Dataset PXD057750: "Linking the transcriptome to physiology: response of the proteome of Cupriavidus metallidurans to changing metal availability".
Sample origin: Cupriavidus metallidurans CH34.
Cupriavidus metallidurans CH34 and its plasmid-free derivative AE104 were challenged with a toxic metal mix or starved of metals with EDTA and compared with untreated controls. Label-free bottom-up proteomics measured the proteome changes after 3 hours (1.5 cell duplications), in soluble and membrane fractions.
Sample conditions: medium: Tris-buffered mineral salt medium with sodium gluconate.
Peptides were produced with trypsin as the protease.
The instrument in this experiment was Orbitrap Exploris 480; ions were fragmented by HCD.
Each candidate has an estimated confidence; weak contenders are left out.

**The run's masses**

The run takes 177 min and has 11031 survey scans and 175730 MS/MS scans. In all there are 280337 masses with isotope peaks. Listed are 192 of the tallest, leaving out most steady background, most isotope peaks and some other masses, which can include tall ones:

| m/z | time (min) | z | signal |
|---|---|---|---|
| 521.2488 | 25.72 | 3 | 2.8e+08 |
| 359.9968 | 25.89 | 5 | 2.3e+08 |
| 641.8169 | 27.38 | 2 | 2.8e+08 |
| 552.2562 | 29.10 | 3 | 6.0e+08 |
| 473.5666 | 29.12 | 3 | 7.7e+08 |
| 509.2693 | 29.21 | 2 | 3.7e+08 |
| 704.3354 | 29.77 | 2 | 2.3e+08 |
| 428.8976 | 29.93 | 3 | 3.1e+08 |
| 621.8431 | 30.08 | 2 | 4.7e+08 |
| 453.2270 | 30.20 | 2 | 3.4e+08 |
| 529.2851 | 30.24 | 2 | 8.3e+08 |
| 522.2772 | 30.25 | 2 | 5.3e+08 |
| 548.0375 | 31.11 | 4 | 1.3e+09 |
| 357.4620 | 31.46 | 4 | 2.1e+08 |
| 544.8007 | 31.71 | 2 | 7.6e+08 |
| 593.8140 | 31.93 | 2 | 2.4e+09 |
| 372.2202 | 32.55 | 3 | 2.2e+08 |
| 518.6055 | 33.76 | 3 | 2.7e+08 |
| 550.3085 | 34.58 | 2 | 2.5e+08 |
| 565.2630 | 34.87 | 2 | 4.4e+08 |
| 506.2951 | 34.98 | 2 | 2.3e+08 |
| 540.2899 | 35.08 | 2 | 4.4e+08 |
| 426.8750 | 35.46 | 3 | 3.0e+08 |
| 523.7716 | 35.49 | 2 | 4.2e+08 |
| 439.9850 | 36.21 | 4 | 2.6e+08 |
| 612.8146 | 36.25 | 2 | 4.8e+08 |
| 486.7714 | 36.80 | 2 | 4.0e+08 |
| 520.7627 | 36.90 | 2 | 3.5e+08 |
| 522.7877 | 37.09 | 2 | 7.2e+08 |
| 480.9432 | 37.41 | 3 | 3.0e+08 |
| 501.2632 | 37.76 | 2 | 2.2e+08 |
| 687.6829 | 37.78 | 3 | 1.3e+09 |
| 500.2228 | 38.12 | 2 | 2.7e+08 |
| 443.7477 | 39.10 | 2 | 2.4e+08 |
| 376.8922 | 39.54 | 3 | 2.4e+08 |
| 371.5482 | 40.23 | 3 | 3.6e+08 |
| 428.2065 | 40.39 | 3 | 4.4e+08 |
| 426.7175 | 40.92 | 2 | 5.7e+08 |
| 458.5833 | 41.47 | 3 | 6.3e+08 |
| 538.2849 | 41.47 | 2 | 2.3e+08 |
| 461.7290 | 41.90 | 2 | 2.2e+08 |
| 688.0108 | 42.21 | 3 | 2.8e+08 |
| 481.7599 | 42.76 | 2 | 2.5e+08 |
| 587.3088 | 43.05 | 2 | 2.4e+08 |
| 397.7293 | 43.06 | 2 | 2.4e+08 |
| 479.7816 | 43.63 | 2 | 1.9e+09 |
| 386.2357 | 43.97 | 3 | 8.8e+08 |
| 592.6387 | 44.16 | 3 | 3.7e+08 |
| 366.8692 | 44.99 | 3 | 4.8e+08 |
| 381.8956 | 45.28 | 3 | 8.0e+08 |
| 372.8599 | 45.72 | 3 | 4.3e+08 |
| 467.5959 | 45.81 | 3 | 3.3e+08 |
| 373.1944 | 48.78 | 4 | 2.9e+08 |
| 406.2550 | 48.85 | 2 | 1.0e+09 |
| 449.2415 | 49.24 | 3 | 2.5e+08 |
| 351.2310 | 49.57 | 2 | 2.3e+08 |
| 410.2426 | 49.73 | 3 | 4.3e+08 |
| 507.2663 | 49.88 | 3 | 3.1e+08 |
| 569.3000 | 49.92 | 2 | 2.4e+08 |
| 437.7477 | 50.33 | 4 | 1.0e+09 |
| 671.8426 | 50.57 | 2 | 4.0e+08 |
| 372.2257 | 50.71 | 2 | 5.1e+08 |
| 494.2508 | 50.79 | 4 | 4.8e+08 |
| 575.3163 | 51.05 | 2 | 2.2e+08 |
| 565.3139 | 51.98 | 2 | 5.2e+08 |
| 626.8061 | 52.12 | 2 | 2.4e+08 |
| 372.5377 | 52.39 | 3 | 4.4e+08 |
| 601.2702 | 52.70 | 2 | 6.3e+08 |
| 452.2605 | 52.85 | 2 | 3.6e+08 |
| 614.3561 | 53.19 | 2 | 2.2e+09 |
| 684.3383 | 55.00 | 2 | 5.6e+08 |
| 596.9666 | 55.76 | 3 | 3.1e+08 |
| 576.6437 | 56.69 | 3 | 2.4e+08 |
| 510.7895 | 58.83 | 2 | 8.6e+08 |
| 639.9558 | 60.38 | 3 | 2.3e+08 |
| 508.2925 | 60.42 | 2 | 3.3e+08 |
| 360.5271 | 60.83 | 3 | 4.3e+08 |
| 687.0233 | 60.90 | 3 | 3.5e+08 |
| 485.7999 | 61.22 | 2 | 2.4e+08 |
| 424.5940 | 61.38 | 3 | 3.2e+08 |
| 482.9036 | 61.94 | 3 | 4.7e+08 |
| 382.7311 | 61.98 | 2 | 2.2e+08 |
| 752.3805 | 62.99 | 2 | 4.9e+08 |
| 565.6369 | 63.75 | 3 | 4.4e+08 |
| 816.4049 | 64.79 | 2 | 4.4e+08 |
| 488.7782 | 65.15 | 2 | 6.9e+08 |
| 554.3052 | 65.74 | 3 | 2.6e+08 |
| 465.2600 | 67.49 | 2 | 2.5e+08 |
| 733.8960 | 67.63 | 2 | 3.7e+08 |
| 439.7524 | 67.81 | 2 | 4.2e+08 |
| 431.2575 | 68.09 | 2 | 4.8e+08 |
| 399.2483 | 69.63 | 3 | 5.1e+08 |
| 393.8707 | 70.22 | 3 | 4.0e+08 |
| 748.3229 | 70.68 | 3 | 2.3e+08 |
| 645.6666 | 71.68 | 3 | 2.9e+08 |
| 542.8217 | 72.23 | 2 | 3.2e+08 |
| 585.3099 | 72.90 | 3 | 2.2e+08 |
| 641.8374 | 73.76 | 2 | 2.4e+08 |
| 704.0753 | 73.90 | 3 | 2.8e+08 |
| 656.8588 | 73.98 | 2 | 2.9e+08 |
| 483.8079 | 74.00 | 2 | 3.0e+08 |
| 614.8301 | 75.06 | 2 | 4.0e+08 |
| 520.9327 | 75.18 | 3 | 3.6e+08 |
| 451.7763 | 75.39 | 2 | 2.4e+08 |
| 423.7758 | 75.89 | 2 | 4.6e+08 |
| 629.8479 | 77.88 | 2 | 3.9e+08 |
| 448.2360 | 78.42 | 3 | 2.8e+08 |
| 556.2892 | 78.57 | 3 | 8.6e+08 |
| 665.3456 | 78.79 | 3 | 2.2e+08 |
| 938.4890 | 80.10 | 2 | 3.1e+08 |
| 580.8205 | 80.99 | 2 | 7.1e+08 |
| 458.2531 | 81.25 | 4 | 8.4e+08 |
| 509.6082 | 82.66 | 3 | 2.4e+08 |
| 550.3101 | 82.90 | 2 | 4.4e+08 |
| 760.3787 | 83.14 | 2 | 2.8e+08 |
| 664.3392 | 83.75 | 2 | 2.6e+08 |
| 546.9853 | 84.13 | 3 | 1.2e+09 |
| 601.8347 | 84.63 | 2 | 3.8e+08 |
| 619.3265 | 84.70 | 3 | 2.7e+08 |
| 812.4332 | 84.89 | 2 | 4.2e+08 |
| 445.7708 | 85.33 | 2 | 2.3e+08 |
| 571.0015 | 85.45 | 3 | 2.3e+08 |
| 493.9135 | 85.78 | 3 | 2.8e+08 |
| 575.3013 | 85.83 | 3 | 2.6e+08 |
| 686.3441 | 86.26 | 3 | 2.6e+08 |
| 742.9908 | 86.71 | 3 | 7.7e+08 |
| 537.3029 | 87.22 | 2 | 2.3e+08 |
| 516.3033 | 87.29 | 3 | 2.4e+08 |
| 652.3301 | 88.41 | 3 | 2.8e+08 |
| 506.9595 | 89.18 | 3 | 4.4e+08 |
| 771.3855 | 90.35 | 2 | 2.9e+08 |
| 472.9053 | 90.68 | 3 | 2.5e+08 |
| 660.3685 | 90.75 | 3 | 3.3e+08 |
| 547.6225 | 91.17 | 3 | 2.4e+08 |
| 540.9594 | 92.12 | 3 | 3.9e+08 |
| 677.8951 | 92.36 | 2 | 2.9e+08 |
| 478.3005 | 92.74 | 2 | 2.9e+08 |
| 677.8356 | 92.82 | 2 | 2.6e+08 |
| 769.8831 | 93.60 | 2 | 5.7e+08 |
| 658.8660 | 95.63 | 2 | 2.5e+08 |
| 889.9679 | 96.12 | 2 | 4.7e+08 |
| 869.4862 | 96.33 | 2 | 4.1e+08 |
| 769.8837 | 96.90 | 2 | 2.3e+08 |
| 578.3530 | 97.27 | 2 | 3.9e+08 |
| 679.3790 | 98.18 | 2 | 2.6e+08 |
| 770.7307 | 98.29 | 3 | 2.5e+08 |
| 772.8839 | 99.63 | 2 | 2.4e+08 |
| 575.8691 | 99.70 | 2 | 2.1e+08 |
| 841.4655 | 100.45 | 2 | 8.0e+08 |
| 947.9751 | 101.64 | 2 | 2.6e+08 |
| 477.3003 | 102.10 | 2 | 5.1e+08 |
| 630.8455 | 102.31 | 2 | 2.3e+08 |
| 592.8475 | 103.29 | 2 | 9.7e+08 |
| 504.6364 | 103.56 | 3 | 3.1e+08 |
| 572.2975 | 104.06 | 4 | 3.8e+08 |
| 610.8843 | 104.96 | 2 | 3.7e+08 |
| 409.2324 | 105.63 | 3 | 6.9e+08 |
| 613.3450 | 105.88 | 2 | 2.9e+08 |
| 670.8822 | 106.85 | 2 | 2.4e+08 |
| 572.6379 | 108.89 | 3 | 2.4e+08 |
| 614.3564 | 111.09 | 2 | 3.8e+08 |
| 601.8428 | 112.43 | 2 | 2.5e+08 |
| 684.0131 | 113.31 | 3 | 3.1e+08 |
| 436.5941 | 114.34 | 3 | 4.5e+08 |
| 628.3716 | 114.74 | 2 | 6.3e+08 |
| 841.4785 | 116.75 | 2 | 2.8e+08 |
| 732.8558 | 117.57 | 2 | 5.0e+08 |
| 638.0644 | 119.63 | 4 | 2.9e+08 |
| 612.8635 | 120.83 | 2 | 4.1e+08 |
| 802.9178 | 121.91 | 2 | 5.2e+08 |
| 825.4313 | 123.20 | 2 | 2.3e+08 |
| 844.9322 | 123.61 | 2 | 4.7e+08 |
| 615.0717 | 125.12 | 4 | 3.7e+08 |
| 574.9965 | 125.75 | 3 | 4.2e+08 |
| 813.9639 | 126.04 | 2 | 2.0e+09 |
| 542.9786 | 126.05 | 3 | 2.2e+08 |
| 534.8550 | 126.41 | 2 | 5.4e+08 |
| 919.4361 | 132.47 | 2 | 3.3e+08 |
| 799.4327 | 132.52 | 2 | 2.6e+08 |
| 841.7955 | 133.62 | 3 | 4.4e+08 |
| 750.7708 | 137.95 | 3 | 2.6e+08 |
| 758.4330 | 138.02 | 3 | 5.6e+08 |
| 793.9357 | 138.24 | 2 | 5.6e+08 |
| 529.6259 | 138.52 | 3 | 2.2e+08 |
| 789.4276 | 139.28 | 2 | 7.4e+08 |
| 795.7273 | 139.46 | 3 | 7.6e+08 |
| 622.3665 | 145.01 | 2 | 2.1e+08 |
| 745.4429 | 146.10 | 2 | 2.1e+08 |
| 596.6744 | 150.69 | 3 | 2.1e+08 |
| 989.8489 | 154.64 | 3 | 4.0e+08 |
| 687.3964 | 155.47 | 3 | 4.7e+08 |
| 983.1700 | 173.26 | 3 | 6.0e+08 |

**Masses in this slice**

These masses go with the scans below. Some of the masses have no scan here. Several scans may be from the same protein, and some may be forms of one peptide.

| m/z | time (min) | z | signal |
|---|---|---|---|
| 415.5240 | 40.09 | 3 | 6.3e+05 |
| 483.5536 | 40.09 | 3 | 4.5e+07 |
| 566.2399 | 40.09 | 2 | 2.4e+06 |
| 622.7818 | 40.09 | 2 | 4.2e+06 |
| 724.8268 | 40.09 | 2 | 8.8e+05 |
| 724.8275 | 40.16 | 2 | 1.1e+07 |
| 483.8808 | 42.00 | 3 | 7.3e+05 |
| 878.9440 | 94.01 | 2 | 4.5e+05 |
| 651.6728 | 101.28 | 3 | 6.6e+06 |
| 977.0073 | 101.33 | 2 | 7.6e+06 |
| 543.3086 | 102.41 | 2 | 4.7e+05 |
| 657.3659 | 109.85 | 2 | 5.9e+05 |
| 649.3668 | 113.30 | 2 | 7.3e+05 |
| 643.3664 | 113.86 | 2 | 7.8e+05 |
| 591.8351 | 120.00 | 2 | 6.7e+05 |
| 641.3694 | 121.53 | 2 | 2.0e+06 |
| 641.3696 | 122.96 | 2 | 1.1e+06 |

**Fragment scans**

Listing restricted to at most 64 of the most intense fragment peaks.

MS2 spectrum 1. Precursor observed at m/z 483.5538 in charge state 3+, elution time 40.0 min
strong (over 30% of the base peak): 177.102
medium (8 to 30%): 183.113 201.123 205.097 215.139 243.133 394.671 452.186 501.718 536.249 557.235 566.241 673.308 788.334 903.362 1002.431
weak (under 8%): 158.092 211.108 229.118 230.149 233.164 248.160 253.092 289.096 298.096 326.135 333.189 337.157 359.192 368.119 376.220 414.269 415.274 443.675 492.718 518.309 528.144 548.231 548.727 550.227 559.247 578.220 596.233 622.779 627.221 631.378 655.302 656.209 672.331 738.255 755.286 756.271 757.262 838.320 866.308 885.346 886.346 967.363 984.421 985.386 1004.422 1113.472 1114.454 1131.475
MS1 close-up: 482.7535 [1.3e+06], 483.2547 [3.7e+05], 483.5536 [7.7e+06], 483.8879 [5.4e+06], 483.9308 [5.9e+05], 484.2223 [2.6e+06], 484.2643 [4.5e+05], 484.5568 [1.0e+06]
Assigned peaks:
248.16 y2 +TK
376.22 y3 +Q
536.25 y4 +C(cam)
673.31 y5 +H
337.16 y5^2
788.33 y6 +D
394.67 y6^2
903.36 y7 +D
452.19 y7^2
1002.43 y8 +V
501.72 y8^2
1131.48 y9 +E
566.24 y9^2
622.78 y10^2 +I
205.10 b2 +GF
230.15 y2-18
359.19 y3-17
655.30 y5-18
885.35 y7-18
443.68 y7-17^2
984.42 y8-18
492.72 y8-18^2
1113.47 y9-18
1114.45 y9-17
557.24 y9-18^2
177.10 a2
201.12 internal EV-28
211.11 internal EV-18
215.14 internal IE-28
229.12 internal EV
243.13 internal IE
253.09 internal DH
289.10 internal C(cam)Q
298.10 internal HC(cam)
368.12 internal DDH
886.35 y7-18 M+1
Putative peptide: GFIEVDDHC(cam)QTK [high]
Source protein: Dihydrolipoyl dehydrogenase (odhL, Q1LLP9)

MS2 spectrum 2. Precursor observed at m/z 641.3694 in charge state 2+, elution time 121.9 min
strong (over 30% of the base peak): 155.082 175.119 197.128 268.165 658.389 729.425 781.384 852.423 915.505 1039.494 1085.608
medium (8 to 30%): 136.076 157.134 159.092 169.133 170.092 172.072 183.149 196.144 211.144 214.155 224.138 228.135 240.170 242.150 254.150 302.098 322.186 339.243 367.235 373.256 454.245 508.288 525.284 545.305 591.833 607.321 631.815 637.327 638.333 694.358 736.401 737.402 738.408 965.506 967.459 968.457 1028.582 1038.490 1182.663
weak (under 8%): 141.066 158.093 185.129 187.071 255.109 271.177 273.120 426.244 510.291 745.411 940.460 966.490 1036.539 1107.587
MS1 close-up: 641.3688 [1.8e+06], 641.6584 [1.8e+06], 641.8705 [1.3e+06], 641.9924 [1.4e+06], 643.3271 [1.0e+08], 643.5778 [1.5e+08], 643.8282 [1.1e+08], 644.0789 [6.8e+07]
Assigned peaks:
175.12 y1 +R
373.26 y3 +VV
545.31 y5 +GD
658.39 y6 +I
729.43 y7 +A
915.51 y8 +W
1028.58 y9 +I
1085.61 y10 +G
1182.66 y11 +P
591.83 y11^2
197.13 b2 +VP
254.15 b3 +G
367.24 b4 +I
158.09 y1-17
169.13 a2
242.15 internal AIG
268.17 internal PGI
454.25 internal PGIW
525.28 internal PGIWA
159.09 W immonium
Putative peptide: VPGIWAIGDVVR [high]
Source protein: Dihydrolipoyl dehydrogenase (odhL, Q1LLP9)

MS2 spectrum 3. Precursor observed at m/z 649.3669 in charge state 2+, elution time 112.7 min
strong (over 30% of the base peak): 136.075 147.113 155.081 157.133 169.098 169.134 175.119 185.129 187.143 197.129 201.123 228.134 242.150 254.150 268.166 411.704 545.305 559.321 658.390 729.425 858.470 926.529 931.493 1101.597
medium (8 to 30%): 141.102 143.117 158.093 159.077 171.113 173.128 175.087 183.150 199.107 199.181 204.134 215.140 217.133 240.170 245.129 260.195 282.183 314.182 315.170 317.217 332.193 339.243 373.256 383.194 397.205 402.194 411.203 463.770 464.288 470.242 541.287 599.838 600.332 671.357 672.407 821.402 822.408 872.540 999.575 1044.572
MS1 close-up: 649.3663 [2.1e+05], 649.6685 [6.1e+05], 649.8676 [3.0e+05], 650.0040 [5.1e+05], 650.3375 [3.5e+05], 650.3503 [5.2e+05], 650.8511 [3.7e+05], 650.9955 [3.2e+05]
Relative to scan 2, this peptide measures about 15.99 Da heavier. The peaks in common include that scan's b2, b3, y1, y3, y5, y6 and y7. Moved by the same mass, divided by the ion's charge: that scan's y8 to 931.49, y9 to 1044.57, y10 to 1101.60, y11^2 to 599.84.
Assigned peaks:
175.12 y1 +R
373.26 y3 +VV
545.31 y5 +GD
658.39 y6 +I
729.43 y7 +A
931.49 y8 +W(ox)
1044.57 y9 +I
1101.60 y10 +G
599.84 y11^2 +P
197.13 b2 +VP
254.15 b3 +G
158.09 y1-17
169.13 a2
242.15 internal AIG
268.17 internal PGI
470.24 internal PGIW(ox)
Putative peptide: VPGIW(ox)AIGDVVR [fairly high]
Source protein: Dihydrolipoyl dehydrogenase (odhL, Q1LLP9)

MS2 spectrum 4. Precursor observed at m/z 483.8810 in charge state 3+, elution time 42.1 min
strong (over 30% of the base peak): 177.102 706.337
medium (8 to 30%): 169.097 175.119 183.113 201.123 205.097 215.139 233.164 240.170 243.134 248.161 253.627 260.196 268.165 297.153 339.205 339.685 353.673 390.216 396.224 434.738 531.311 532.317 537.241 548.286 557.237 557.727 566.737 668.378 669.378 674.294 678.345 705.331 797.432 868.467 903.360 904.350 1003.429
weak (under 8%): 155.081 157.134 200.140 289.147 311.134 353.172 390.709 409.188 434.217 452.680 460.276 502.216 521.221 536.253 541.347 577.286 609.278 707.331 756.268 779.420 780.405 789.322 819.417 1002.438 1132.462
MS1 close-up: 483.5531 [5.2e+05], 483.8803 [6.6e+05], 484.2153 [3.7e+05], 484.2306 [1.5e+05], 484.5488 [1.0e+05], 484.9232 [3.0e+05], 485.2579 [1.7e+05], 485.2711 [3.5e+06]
Relative to scan 1, the neutral mass is about 0.98 Da heavier. Shared peaks include that scan's b2 and y2. Shifted by that mass, divided by the ion's charge: that scan's y4 to 537.24, y5 to 674.29, y6 to 789.32, y7 to 904.35, y7^2 to 452.68.
Assigned peaks:
248.16 y2 +TK
537.24 y4 +C(cam)Q(deam)
674.29 y5 +H
789.32 y6 +D
904.35 y7 +D
452.68 y7^2
1003.43 y8 +V
502.22 y8^2
1132.46 y9 +E
566.74 y9^2
205.10 b2 +GF
557.73 y9-18^2
177.10 a2
Putative peptide: GFIEVDDHC(cam)Q(deam)TK [fairly high]
Source protein: Dihydrolipoyl dehydrogenase (odhL, Q1LLP9)

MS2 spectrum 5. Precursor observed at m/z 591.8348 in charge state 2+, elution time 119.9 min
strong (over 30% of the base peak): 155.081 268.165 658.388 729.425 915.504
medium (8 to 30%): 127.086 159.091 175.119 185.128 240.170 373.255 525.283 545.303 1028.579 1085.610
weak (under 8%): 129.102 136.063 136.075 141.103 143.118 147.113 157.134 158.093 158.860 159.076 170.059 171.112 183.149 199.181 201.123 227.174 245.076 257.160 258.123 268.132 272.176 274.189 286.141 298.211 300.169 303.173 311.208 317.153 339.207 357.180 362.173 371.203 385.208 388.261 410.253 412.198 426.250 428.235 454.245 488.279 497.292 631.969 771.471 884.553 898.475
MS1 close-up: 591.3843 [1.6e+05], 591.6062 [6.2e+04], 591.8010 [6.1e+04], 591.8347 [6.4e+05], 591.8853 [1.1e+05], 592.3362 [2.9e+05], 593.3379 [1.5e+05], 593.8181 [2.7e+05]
Relative to scan 2, this peptide measures about 99.07 Da lighter. Recurring here: that scan's y1, y3, y5, y6, y7, y8, y9 and y10. Moved by the same mass: that scan's b3 to 155.08 (b2 here), b4 to 268.17 (b3 here).
Assigned peaks:
175.12 y1 +R
274.19 y2 +V
373.26 y3 +V
488.28 y4 +D
545.30 y5 +G
658.39 y6 +I
729.43 y7 +A
915.50 y8 +W
1028.58 y9 +I
1085.61 y10 +G
155.08 b2 +PG
268.17 b3 +I
454.25 b4 +W
525.28 b5 +A
158.09 y1-17
257.16 y2-17
898.48 y8-17
127.09 a2
240.17 a3
426.25 a4
143.12 internal GI-28
157.13 internal AI-28
171.11 internal GI
185.13 internal AI
258.12 internal WA
272.18 internal IW-28
286.14 internal IGD
300.17 internal IW
385.21 internal IGDV
159.09 W immonium
Putative peptide: PGIWAIGDVVR [high]
Source protein: Dihydrolipoyl dehydrogenase (odhL, Q1LLP9)

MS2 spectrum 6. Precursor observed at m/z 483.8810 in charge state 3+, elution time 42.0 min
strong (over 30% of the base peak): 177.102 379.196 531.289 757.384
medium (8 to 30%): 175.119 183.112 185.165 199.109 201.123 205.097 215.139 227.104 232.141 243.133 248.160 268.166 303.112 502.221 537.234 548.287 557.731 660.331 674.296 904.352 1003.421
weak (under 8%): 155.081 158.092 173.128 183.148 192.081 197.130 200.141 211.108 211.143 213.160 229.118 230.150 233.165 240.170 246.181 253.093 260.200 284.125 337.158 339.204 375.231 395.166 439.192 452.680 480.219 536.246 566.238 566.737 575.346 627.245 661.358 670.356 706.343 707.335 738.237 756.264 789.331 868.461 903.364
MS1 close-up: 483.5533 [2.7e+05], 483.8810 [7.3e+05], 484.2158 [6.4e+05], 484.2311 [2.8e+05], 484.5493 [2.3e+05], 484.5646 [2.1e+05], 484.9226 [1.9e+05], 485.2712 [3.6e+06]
The same precursor as scan 4 and at about the same time. Shared peaks include scan 4's y2, y4, y5, y6, y7, y7^2, y8 and y9^2.
Assigned peaks:
248.16 y2 +TK
537.23 y4 +C(cam)Q(deam)
674.30 y5 +H
789.33 y6 +D
395.17 y6^2
904.35 y7 +D
452.68 y7^2
1003.42 y8 +V
566.74 y9^2 +E
205.10 b2 +GF
230.15 y2-18
557.73 y9-18^2
177.10 a2
Putative peptide: GFIEVDDHC(cam)Q(deam)TK [high]
Source protein: Dihydrolipoyl dehydrogenase (odhL, Q1LLP9)

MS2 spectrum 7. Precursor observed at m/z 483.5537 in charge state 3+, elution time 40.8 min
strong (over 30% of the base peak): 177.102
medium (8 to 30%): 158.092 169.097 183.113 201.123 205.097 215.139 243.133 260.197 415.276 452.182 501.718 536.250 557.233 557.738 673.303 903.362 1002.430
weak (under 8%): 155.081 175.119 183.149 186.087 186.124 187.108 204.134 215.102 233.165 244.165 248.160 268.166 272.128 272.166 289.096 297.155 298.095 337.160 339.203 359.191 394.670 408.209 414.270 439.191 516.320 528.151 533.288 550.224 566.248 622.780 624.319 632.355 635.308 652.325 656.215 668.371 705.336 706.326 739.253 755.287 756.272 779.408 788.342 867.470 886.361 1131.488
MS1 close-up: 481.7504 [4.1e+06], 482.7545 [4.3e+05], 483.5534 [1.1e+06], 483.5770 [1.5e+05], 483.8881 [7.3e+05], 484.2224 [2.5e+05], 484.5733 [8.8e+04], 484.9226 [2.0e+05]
The same precursor as scan 1. Shared peaks include that scan's y6^2, y7, y7^2, y8, y8^2, y9, y9^2 and y10^2.
Assigned peaks:
248.16 y2 +TK
536.25 y4 +C(cam)Q
673.30 y5 +H
337.16 y5^2
788.34 y6 +D
394.67 y6^2
903.36 y7 +D
452.18 y7^2
1002.43 y8 +V
501.72 y8^2
1131.49 y9 +E
566.25 y9^2
622.78 y10^2 +I
205.10 b2 +GF
359.19 y3-17
557.23 y9-18^2
177.10 a2
187.11 internal VD-28
215.10 internal VD
215.14 internal IE-28
243.13 internal IE
289.10 internal C(cam)Q
298.10 internal HC(cam)
528.15 internal DDHC(cam)
557.74 y9-18^2 M+1
Putative peptide: GFIEVDDHC(cam)QTK [high]
Source protein: Dihydrolipoyl dehydrogenase (odhL, Q1LLP9)

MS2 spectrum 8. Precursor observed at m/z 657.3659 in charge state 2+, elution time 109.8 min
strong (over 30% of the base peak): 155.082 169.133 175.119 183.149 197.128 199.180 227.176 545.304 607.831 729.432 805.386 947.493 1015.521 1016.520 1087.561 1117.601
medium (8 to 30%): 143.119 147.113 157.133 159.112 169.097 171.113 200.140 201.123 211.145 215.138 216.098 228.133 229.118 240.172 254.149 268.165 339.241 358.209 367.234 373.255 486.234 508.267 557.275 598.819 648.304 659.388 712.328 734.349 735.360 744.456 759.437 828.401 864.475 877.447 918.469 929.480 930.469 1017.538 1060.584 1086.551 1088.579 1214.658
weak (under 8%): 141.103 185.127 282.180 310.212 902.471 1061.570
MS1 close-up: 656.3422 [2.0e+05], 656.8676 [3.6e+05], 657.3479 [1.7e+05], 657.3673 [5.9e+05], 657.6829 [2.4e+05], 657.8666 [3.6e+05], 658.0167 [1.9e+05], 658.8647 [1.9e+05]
Compared with scan 2, the neutral mass is about 31.99 Da heavier. The peaks in common include that scan's b2, b3, b4, y1, y3, y5 and y7. Moved by the same mass, divided by the ion's charge: scan 2's y8 to 947.49, y9 to 1060.58, y10 to 1117.60, y11 to 1214.66, y11^2 to 607.83.
Assigned peaks:
175.12 y1 +R
373.26 y3 +VV
545.30 y5 +GD
729.43 y7 +AI
947.49 y8 +W(diox)
1060.58 y9 +I
1117.60 y10 +G
1214.66 y11 +P
607.83 y11^2
197.13 b2 +VP
254.15 b3 +G
367.23 b4 +I
929.48 y8-18
930.47 y8-17
598.82 y11-18^2
169.13 a2
339.24 a4
268.17 internal PGI
486.23 internal PGIW(diox)
557.28 internal PGIW(diox)A
Putative peptide: VPGIW(diox)AIGDVVR [fairly high]
Source protein: Dihydrolipoyl dehydrogenase (odhL, Q1LLP9)

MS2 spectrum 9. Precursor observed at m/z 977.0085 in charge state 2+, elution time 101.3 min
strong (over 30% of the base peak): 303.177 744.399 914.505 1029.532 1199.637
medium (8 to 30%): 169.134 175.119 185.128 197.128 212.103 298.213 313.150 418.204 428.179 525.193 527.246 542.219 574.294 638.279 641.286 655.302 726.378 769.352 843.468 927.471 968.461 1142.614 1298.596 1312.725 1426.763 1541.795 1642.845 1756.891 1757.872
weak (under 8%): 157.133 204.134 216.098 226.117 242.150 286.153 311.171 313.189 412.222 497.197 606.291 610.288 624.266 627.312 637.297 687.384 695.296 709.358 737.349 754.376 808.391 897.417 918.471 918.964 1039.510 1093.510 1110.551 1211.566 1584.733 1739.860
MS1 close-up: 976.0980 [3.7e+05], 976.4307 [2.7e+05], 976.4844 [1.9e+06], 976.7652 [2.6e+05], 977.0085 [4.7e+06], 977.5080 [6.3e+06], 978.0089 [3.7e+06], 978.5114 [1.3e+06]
Assigned peaks:
175.12 y1 +R
303.18 y2 +Q
418.20 y3 +D
574.29 y5 +GV
687.38 y6 +L
744.40 y7 +G
843.47 y8 +V
914.51 y9 +A
1029.53 y10 +D
1142.61 y11 +L
1199.64 y12 +G
1312.73 y13 +L
1426.76 y14 +N
1541.80 y15 +D
1642.85 y16 +T
1756.89 y17 +N
927.47 y18^2 +P
197.13 b2 +VP
311.17 b3 +N
412.22 b4 +T
527.25 b5 +D
641.29 b6 +N
754.38 b7 +L
1039.51 b10 +GLD
1110.55 b11 +A
286.15 y2-17
1739.86 y17-17
918.47 y18-18^2
918.96 y18-17^2
624.27 b6-17
737.35 b7-17
1093.51 b11-17
169.13 a2
726.38 a7
212.10 internal PN
216.10 internal NT
313.15 internal PNT
428.18 internal PNTD
542.22 internal PNTDN
655.30 internal PNTDNL
Putative peptide: VPNTDNLGLDAVGLGVDQR [high]
Source protein: Dihydrolipoyl dehydrogenase (odhL, Q1LLP9)

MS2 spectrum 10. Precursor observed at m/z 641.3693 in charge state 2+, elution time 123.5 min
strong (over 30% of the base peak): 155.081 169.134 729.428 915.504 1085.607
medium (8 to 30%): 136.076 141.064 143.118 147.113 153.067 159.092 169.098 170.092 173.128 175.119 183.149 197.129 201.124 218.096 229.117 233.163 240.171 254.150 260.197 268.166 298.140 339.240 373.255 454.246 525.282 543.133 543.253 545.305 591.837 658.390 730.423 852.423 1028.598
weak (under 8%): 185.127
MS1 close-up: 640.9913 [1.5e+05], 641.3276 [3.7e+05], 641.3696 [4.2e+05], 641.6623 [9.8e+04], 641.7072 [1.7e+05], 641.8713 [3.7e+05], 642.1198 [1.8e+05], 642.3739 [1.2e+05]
The same precursor as scan 2, but 2 min later. The peaks in common include that scan's y3, y5, y6, y7, y8, y9, y10 and y11^2.
Assigned peaks:
175.12 y1 +R
373.26 y3 +VV
545.31 y5 +GD
658.39 y6 +I
729.43 y7 +A
915.50 y8 +W
1028.60 y9 +I
1085.61 y10 +G
591.84 y11^2 +P
197.13 b2 +VP
254.15 b3 +G
169.13 a2
155.08 internal PG
185.13 internal AI
268.17 internal PGI
454.25 internal PGIW
525.28 internal PGIWA
159.09 W immonium
Putative peptide: VPGIWAIGDVVR [high]
Source protein: Dihydrolipoyl dehydrogenase (odhL, Q1LLP9)

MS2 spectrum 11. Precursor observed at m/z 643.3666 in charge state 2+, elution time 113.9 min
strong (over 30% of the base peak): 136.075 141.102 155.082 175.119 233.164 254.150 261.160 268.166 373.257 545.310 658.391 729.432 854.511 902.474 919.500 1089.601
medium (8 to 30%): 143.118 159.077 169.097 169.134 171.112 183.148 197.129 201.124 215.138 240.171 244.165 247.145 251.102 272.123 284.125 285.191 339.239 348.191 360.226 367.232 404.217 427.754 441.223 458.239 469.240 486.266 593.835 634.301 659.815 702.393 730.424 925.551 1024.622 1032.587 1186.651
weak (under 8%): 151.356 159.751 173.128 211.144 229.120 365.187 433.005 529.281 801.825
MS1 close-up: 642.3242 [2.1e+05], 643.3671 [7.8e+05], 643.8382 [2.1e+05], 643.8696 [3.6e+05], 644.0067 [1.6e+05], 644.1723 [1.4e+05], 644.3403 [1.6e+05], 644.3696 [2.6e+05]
Compared with scan 2, the neutral mass is about 3.99 Da heavier. Shared peaks include scan 2's b2, b3, b4, y1, y3, y5, y6 and y7. Moved by the same mass, divided by the ion's charge: that scan's y8 to 919.50, y9 to 1032.59, y10 to 1089.60, y11 to 1186.65, y11^2 to 593.84.
Assigned peaks:
175.12 y1 +R
373.26 y3 +VV
545.31 y5 +GD
658.39 y6 +I
729.43 y7 +A
919.50 y8 +W(kyn)
1032.59 y9 +I
1089.60 y10 +G
1186.65 y11 +P
593.84 y11^2
197.13 b2 +VP
254.15 b3 +G
367.23 b4 +I
902.47 y8-17
169.13 a2
339.24 a4
143.12 internal GI-28
155.08 internal PG
171.11 internal GI
268.17 internal PGI
272.12 internal GDV
458.24 internal PGIW(kyn)
529.28 internal PGIW(kyn)A
Putative peptide: VPGIW(kyn)AIGDVVR [fairly high]
Source protein: Dihydrolipoyl dehydrogenase (odhL, Q1LLP9)

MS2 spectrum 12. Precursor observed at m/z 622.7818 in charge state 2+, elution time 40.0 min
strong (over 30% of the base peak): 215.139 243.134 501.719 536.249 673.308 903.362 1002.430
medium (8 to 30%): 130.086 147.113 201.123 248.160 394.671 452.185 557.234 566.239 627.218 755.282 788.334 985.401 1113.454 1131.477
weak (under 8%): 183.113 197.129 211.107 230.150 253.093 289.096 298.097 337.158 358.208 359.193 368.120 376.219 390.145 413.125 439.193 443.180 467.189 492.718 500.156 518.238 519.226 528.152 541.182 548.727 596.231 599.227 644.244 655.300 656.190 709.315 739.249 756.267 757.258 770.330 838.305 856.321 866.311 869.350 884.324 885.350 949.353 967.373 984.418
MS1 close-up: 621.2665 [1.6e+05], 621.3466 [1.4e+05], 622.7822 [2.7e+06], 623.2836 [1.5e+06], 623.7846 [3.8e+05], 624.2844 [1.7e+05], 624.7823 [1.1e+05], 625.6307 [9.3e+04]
Compared with scan 7, the neutral mass is about 204.09 Da lighter. The two peak together, so the shorter may have broken off the longer in the ion source. Shared peaks include that scan's y6, y6^2, y7, y7^2, y8, y8^2, y9 and y9^2.
Assigned peaks:
147.11 y1 +K
248.16 y2 +T
376.22 y3 +Q
536.25 y4 +C(cam)
673.31 y5 +H
337.16 y5^2
788.33 y6 +D
394.67 y6^2
903.36 y7 +D
452.19 y7^2
1002.43 y8 +V
501.72 y8^2
1131.48 y9 +E
566.24 y9^2
243.13 b2 +IE
709.32 b6
869.35 b7 +C(cam)
130.09 y1-17
230.15 y2-18
358.21 y3-18
359.19 y3-17
518.24 y4-18
519.23 y4-17
655.30 y5-18
770.33 y6-18
885.35 y7-18
443.18 y7-18^2
984.42 y8-18
985.40 y8-17
492.72 y8-18^2
1113.45 y9-18
557.23 y9-18^2
215.14 a2
253.09 internal DH
289.10 internal C(cam)Q
298.10 internal HC(cam)
368.12 internal DDH
390.15 internal C(cam)QT
413.13 internal DHC(cam)
467.19 internal VDDH
528.15 internal DDHC(cam)
541.18 internal DHC(cam)Q
Putative peptide: IEVDDHC(cam)QTK [high]
Source protein: Dihydrolipoyl dehydrogenase (odhL, Q1LLP9)

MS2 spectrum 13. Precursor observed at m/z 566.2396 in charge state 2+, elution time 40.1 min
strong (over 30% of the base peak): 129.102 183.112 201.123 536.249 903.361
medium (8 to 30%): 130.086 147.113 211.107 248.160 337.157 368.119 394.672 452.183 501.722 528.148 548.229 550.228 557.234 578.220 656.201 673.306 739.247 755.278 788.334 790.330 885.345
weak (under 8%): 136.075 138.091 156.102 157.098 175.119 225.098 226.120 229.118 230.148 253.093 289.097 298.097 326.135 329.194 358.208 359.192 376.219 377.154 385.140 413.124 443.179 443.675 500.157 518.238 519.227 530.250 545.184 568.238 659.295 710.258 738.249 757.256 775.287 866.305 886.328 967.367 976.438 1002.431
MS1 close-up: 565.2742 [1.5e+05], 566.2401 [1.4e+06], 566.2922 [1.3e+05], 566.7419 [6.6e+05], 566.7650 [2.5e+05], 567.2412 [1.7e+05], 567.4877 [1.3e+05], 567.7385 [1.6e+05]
Relative to scan 12, this peptide measures about 113.08 Da lighter. The two peak together, so the shorter may have broken off the longer in the ion source. The peaks in common include scan 12's y5, y5^2, y6, y6^2, y7, y7^2, y8 and y8^2.
Assigned peaks:
147.11 y1 +K
248.16 y2 +T
376.22 y3 +Q
536.25 y4 +C(cam)
673.31 y5 +H
337.16 y5^2
788.33 y6 +D
394.67 y6^2
903.36 y7 +D
452.18 y7^2
1002.43 y8 +V
501.72 y8^2
229.12 b2 +EV
129.10 y1-18
130.09 y1-17
230.15 y2-18
358.21 y3-18
359.19 y3-17
518.24 y4-18
519.23 y4-17
885.35 y7-18
886.33 y7-17
443.18 y7-18^2
443.68 y7-17^2
211.11 b2-18
326.14 b3-18
578.22 b5-18
738.25 b6-18
866.31 b7-18
201.12 a2
557.23 prec-18^2
225.10 internal DH-28
253.09 internal DH
289.10 internal C(cam)Q
298.10 internal HC(cam)
368.12 internal DDH
413.12 internal DHC(cam)
528.15 internal DDHC(cam)
Putative peptide: EVDDHC(cam)QTK [high]
Source protein: Dihydrolipoyl dehydrogenase (odhL, Q1LLP9)

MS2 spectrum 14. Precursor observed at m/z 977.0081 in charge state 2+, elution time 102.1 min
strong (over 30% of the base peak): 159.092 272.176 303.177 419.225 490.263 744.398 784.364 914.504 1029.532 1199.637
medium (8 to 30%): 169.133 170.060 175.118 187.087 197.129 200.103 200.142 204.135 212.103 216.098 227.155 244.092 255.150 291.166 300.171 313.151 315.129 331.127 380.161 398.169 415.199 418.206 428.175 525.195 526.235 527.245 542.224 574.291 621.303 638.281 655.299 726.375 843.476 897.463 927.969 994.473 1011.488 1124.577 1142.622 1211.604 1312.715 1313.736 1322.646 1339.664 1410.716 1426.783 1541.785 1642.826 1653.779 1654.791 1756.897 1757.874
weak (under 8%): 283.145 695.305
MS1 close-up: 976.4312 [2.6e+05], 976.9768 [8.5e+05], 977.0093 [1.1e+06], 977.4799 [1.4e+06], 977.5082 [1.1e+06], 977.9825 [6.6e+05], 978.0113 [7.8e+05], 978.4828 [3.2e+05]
The same precursor as scan 9. The peaks in common include scan 9's y10, y11, y12, y13, y14, y15, y16 and y17.
Assigned peaks:
175.12 y1 +R
303.18 y2 +Q
418.21 y3 +D
574.29 y5 +GV
744.40 y7 +GL
843.48 y8 +V
914.50 y9 +A
1029.53 y10 +D
1142.62 y11 +L
1199.64 y12 +G
1312.72 y13 +L
1426.78 y14 +N
1541.79 y15 +D
1642.83 y16 +T
1756.90 y17 +N
197.13 b2 +VP
527.25 b5 +NTD
726.38 y7-18
897.46 y9-17
169.13 a2
313.15 internal PNT
331.13 internal NTD
428.18 internal PNTD
542.22 internal PNTDN
655.30 internal PNTDNL
Putative peptide: VPNTDNLGLDAVGLGVDQR [high]
Source protein: Dihydrolipoyl dehydrogenase (odhL, Q1LLP9)
Probably mixed in: WIDQAQSLNIYMAGASGK [z=2] - y2 204.14, y3 291.17, b2 300.17, b3 415.20, y5 419.23, y6 490.26, y7 621.30, y8 784.36, y10 1011.49, y11 1124.58, y12 1211.60, y13 1339.66, y16 1653.78

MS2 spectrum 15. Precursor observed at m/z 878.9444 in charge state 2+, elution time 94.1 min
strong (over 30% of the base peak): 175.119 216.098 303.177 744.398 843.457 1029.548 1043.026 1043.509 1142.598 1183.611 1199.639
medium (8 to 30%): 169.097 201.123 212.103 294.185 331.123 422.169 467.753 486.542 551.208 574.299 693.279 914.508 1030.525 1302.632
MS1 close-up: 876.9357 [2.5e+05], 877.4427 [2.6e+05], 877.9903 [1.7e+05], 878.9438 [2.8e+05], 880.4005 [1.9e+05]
Against scan 14, the neutral mass is about 196.13 Da lighter. The peaks in common include scan 14's y2, y5, y7, y8, y9, y10, y11 and y12. Moved by the same mass: scan 14's b5 to 331.12 (b3 here).
Assigned peaks:
175.12 y1 +R
303.18 y2 +Q
574.30 y5 +GVD
744.40 y7 +GL
843.46 y8 +V
914.51 y9 +A
1029.55 y10 +D
1142.60 y11 +L
1199.64 y12 +G
216.10 b2 +NT
331.12 b3 +D
1183.61 b12
Putative peptide: NTDNLGLDAVGLGVDQR [high]
Source protein: Dihydrolipoyl dehydrogenase (odhL, Q1LLP9)

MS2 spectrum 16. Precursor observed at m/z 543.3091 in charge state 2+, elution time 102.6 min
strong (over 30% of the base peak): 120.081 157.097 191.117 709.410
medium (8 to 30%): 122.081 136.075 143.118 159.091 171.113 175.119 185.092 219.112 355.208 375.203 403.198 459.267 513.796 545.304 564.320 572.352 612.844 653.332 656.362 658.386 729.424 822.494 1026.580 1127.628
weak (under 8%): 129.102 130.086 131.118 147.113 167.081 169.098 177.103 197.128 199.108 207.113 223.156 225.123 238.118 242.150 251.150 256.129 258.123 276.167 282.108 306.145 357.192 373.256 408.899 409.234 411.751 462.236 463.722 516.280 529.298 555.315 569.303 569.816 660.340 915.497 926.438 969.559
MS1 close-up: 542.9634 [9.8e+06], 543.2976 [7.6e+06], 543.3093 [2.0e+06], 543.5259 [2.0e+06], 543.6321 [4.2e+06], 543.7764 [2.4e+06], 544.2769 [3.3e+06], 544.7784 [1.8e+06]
Relative to scan 5, the neutral mass is about 97.05 Da lighter. Shared peaks include scan 5's y1, y3, y5, y6, y7 and y8. Moved by the same mass: that scan's b3 to 171.11 (b2 here), b4 to 357.19 (b3 here).
Assigned peaks:
175.12 y1 +R
373.26 y3 +VV
545.30 y5 +GD
658.39 y6 +I
729.42 y7 +A
915.50 y8 +W
171.11 b2 +GI
357.19 b3 +W
143.12 a2
159.09 W immonium
Putative peptide: GIWAIGDVVR [fairly high]
Source protein: Dihydrolipoyl dehydrogenase (odhL, Q1LLP9)

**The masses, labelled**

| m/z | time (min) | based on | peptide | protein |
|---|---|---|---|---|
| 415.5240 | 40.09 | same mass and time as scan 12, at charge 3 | IEVDDHC(cam)QTK | odhL |
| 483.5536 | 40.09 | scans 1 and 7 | GFIEVDDHC(cam)QTK | odhL |
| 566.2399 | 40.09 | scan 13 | EVDDHC(cam)QTK | odhL |
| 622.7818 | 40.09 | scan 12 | IEVDDHC(cam)QTK | odhL |
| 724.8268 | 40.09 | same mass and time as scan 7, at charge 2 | GFIEVDDHC(cam)QTK | odhL |
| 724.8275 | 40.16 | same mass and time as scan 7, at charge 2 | GFIEVDDHC(cam)QTK | odhL |
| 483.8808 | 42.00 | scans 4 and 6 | GFIEVDDHC(cam)Q(deam)TK | odhL |
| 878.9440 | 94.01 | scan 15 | NTDNLGLDAVGLGVDQR | odhL |
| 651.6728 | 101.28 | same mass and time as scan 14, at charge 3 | VPNTDNLGLDAVGLGVDQR | odhL |
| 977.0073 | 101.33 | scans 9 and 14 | VPNTDNLGLDAVGLGVDQR | odhL |
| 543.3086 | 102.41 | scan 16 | GIWAIGDVVR | odhL |
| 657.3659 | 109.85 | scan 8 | VPGIW(diox)AIGDVVR | odhL |
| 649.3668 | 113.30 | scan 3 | VPGIW(ox)AIGDVVR | odhL |
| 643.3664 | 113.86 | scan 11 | VPGIW(kyn)AIGDVVR | odhL |
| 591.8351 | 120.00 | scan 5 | PGIWAIGDVVR | odhL |
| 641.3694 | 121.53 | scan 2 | VPGIWAIGDVVR | odhL |
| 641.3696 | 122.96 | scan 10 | VPGIWAIGDVVR | odhL |

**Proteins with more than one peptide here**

- Scans 1, 2, 3, 4, 5, 6, 7, 8, 9, 10, 11, 12, 13, 14, 15 and 16: 8 peptides of Dihydrolipoyl dehydrogenase (odhL, Q1LLP9). These scans cover residues 282-324 of its 474 residues.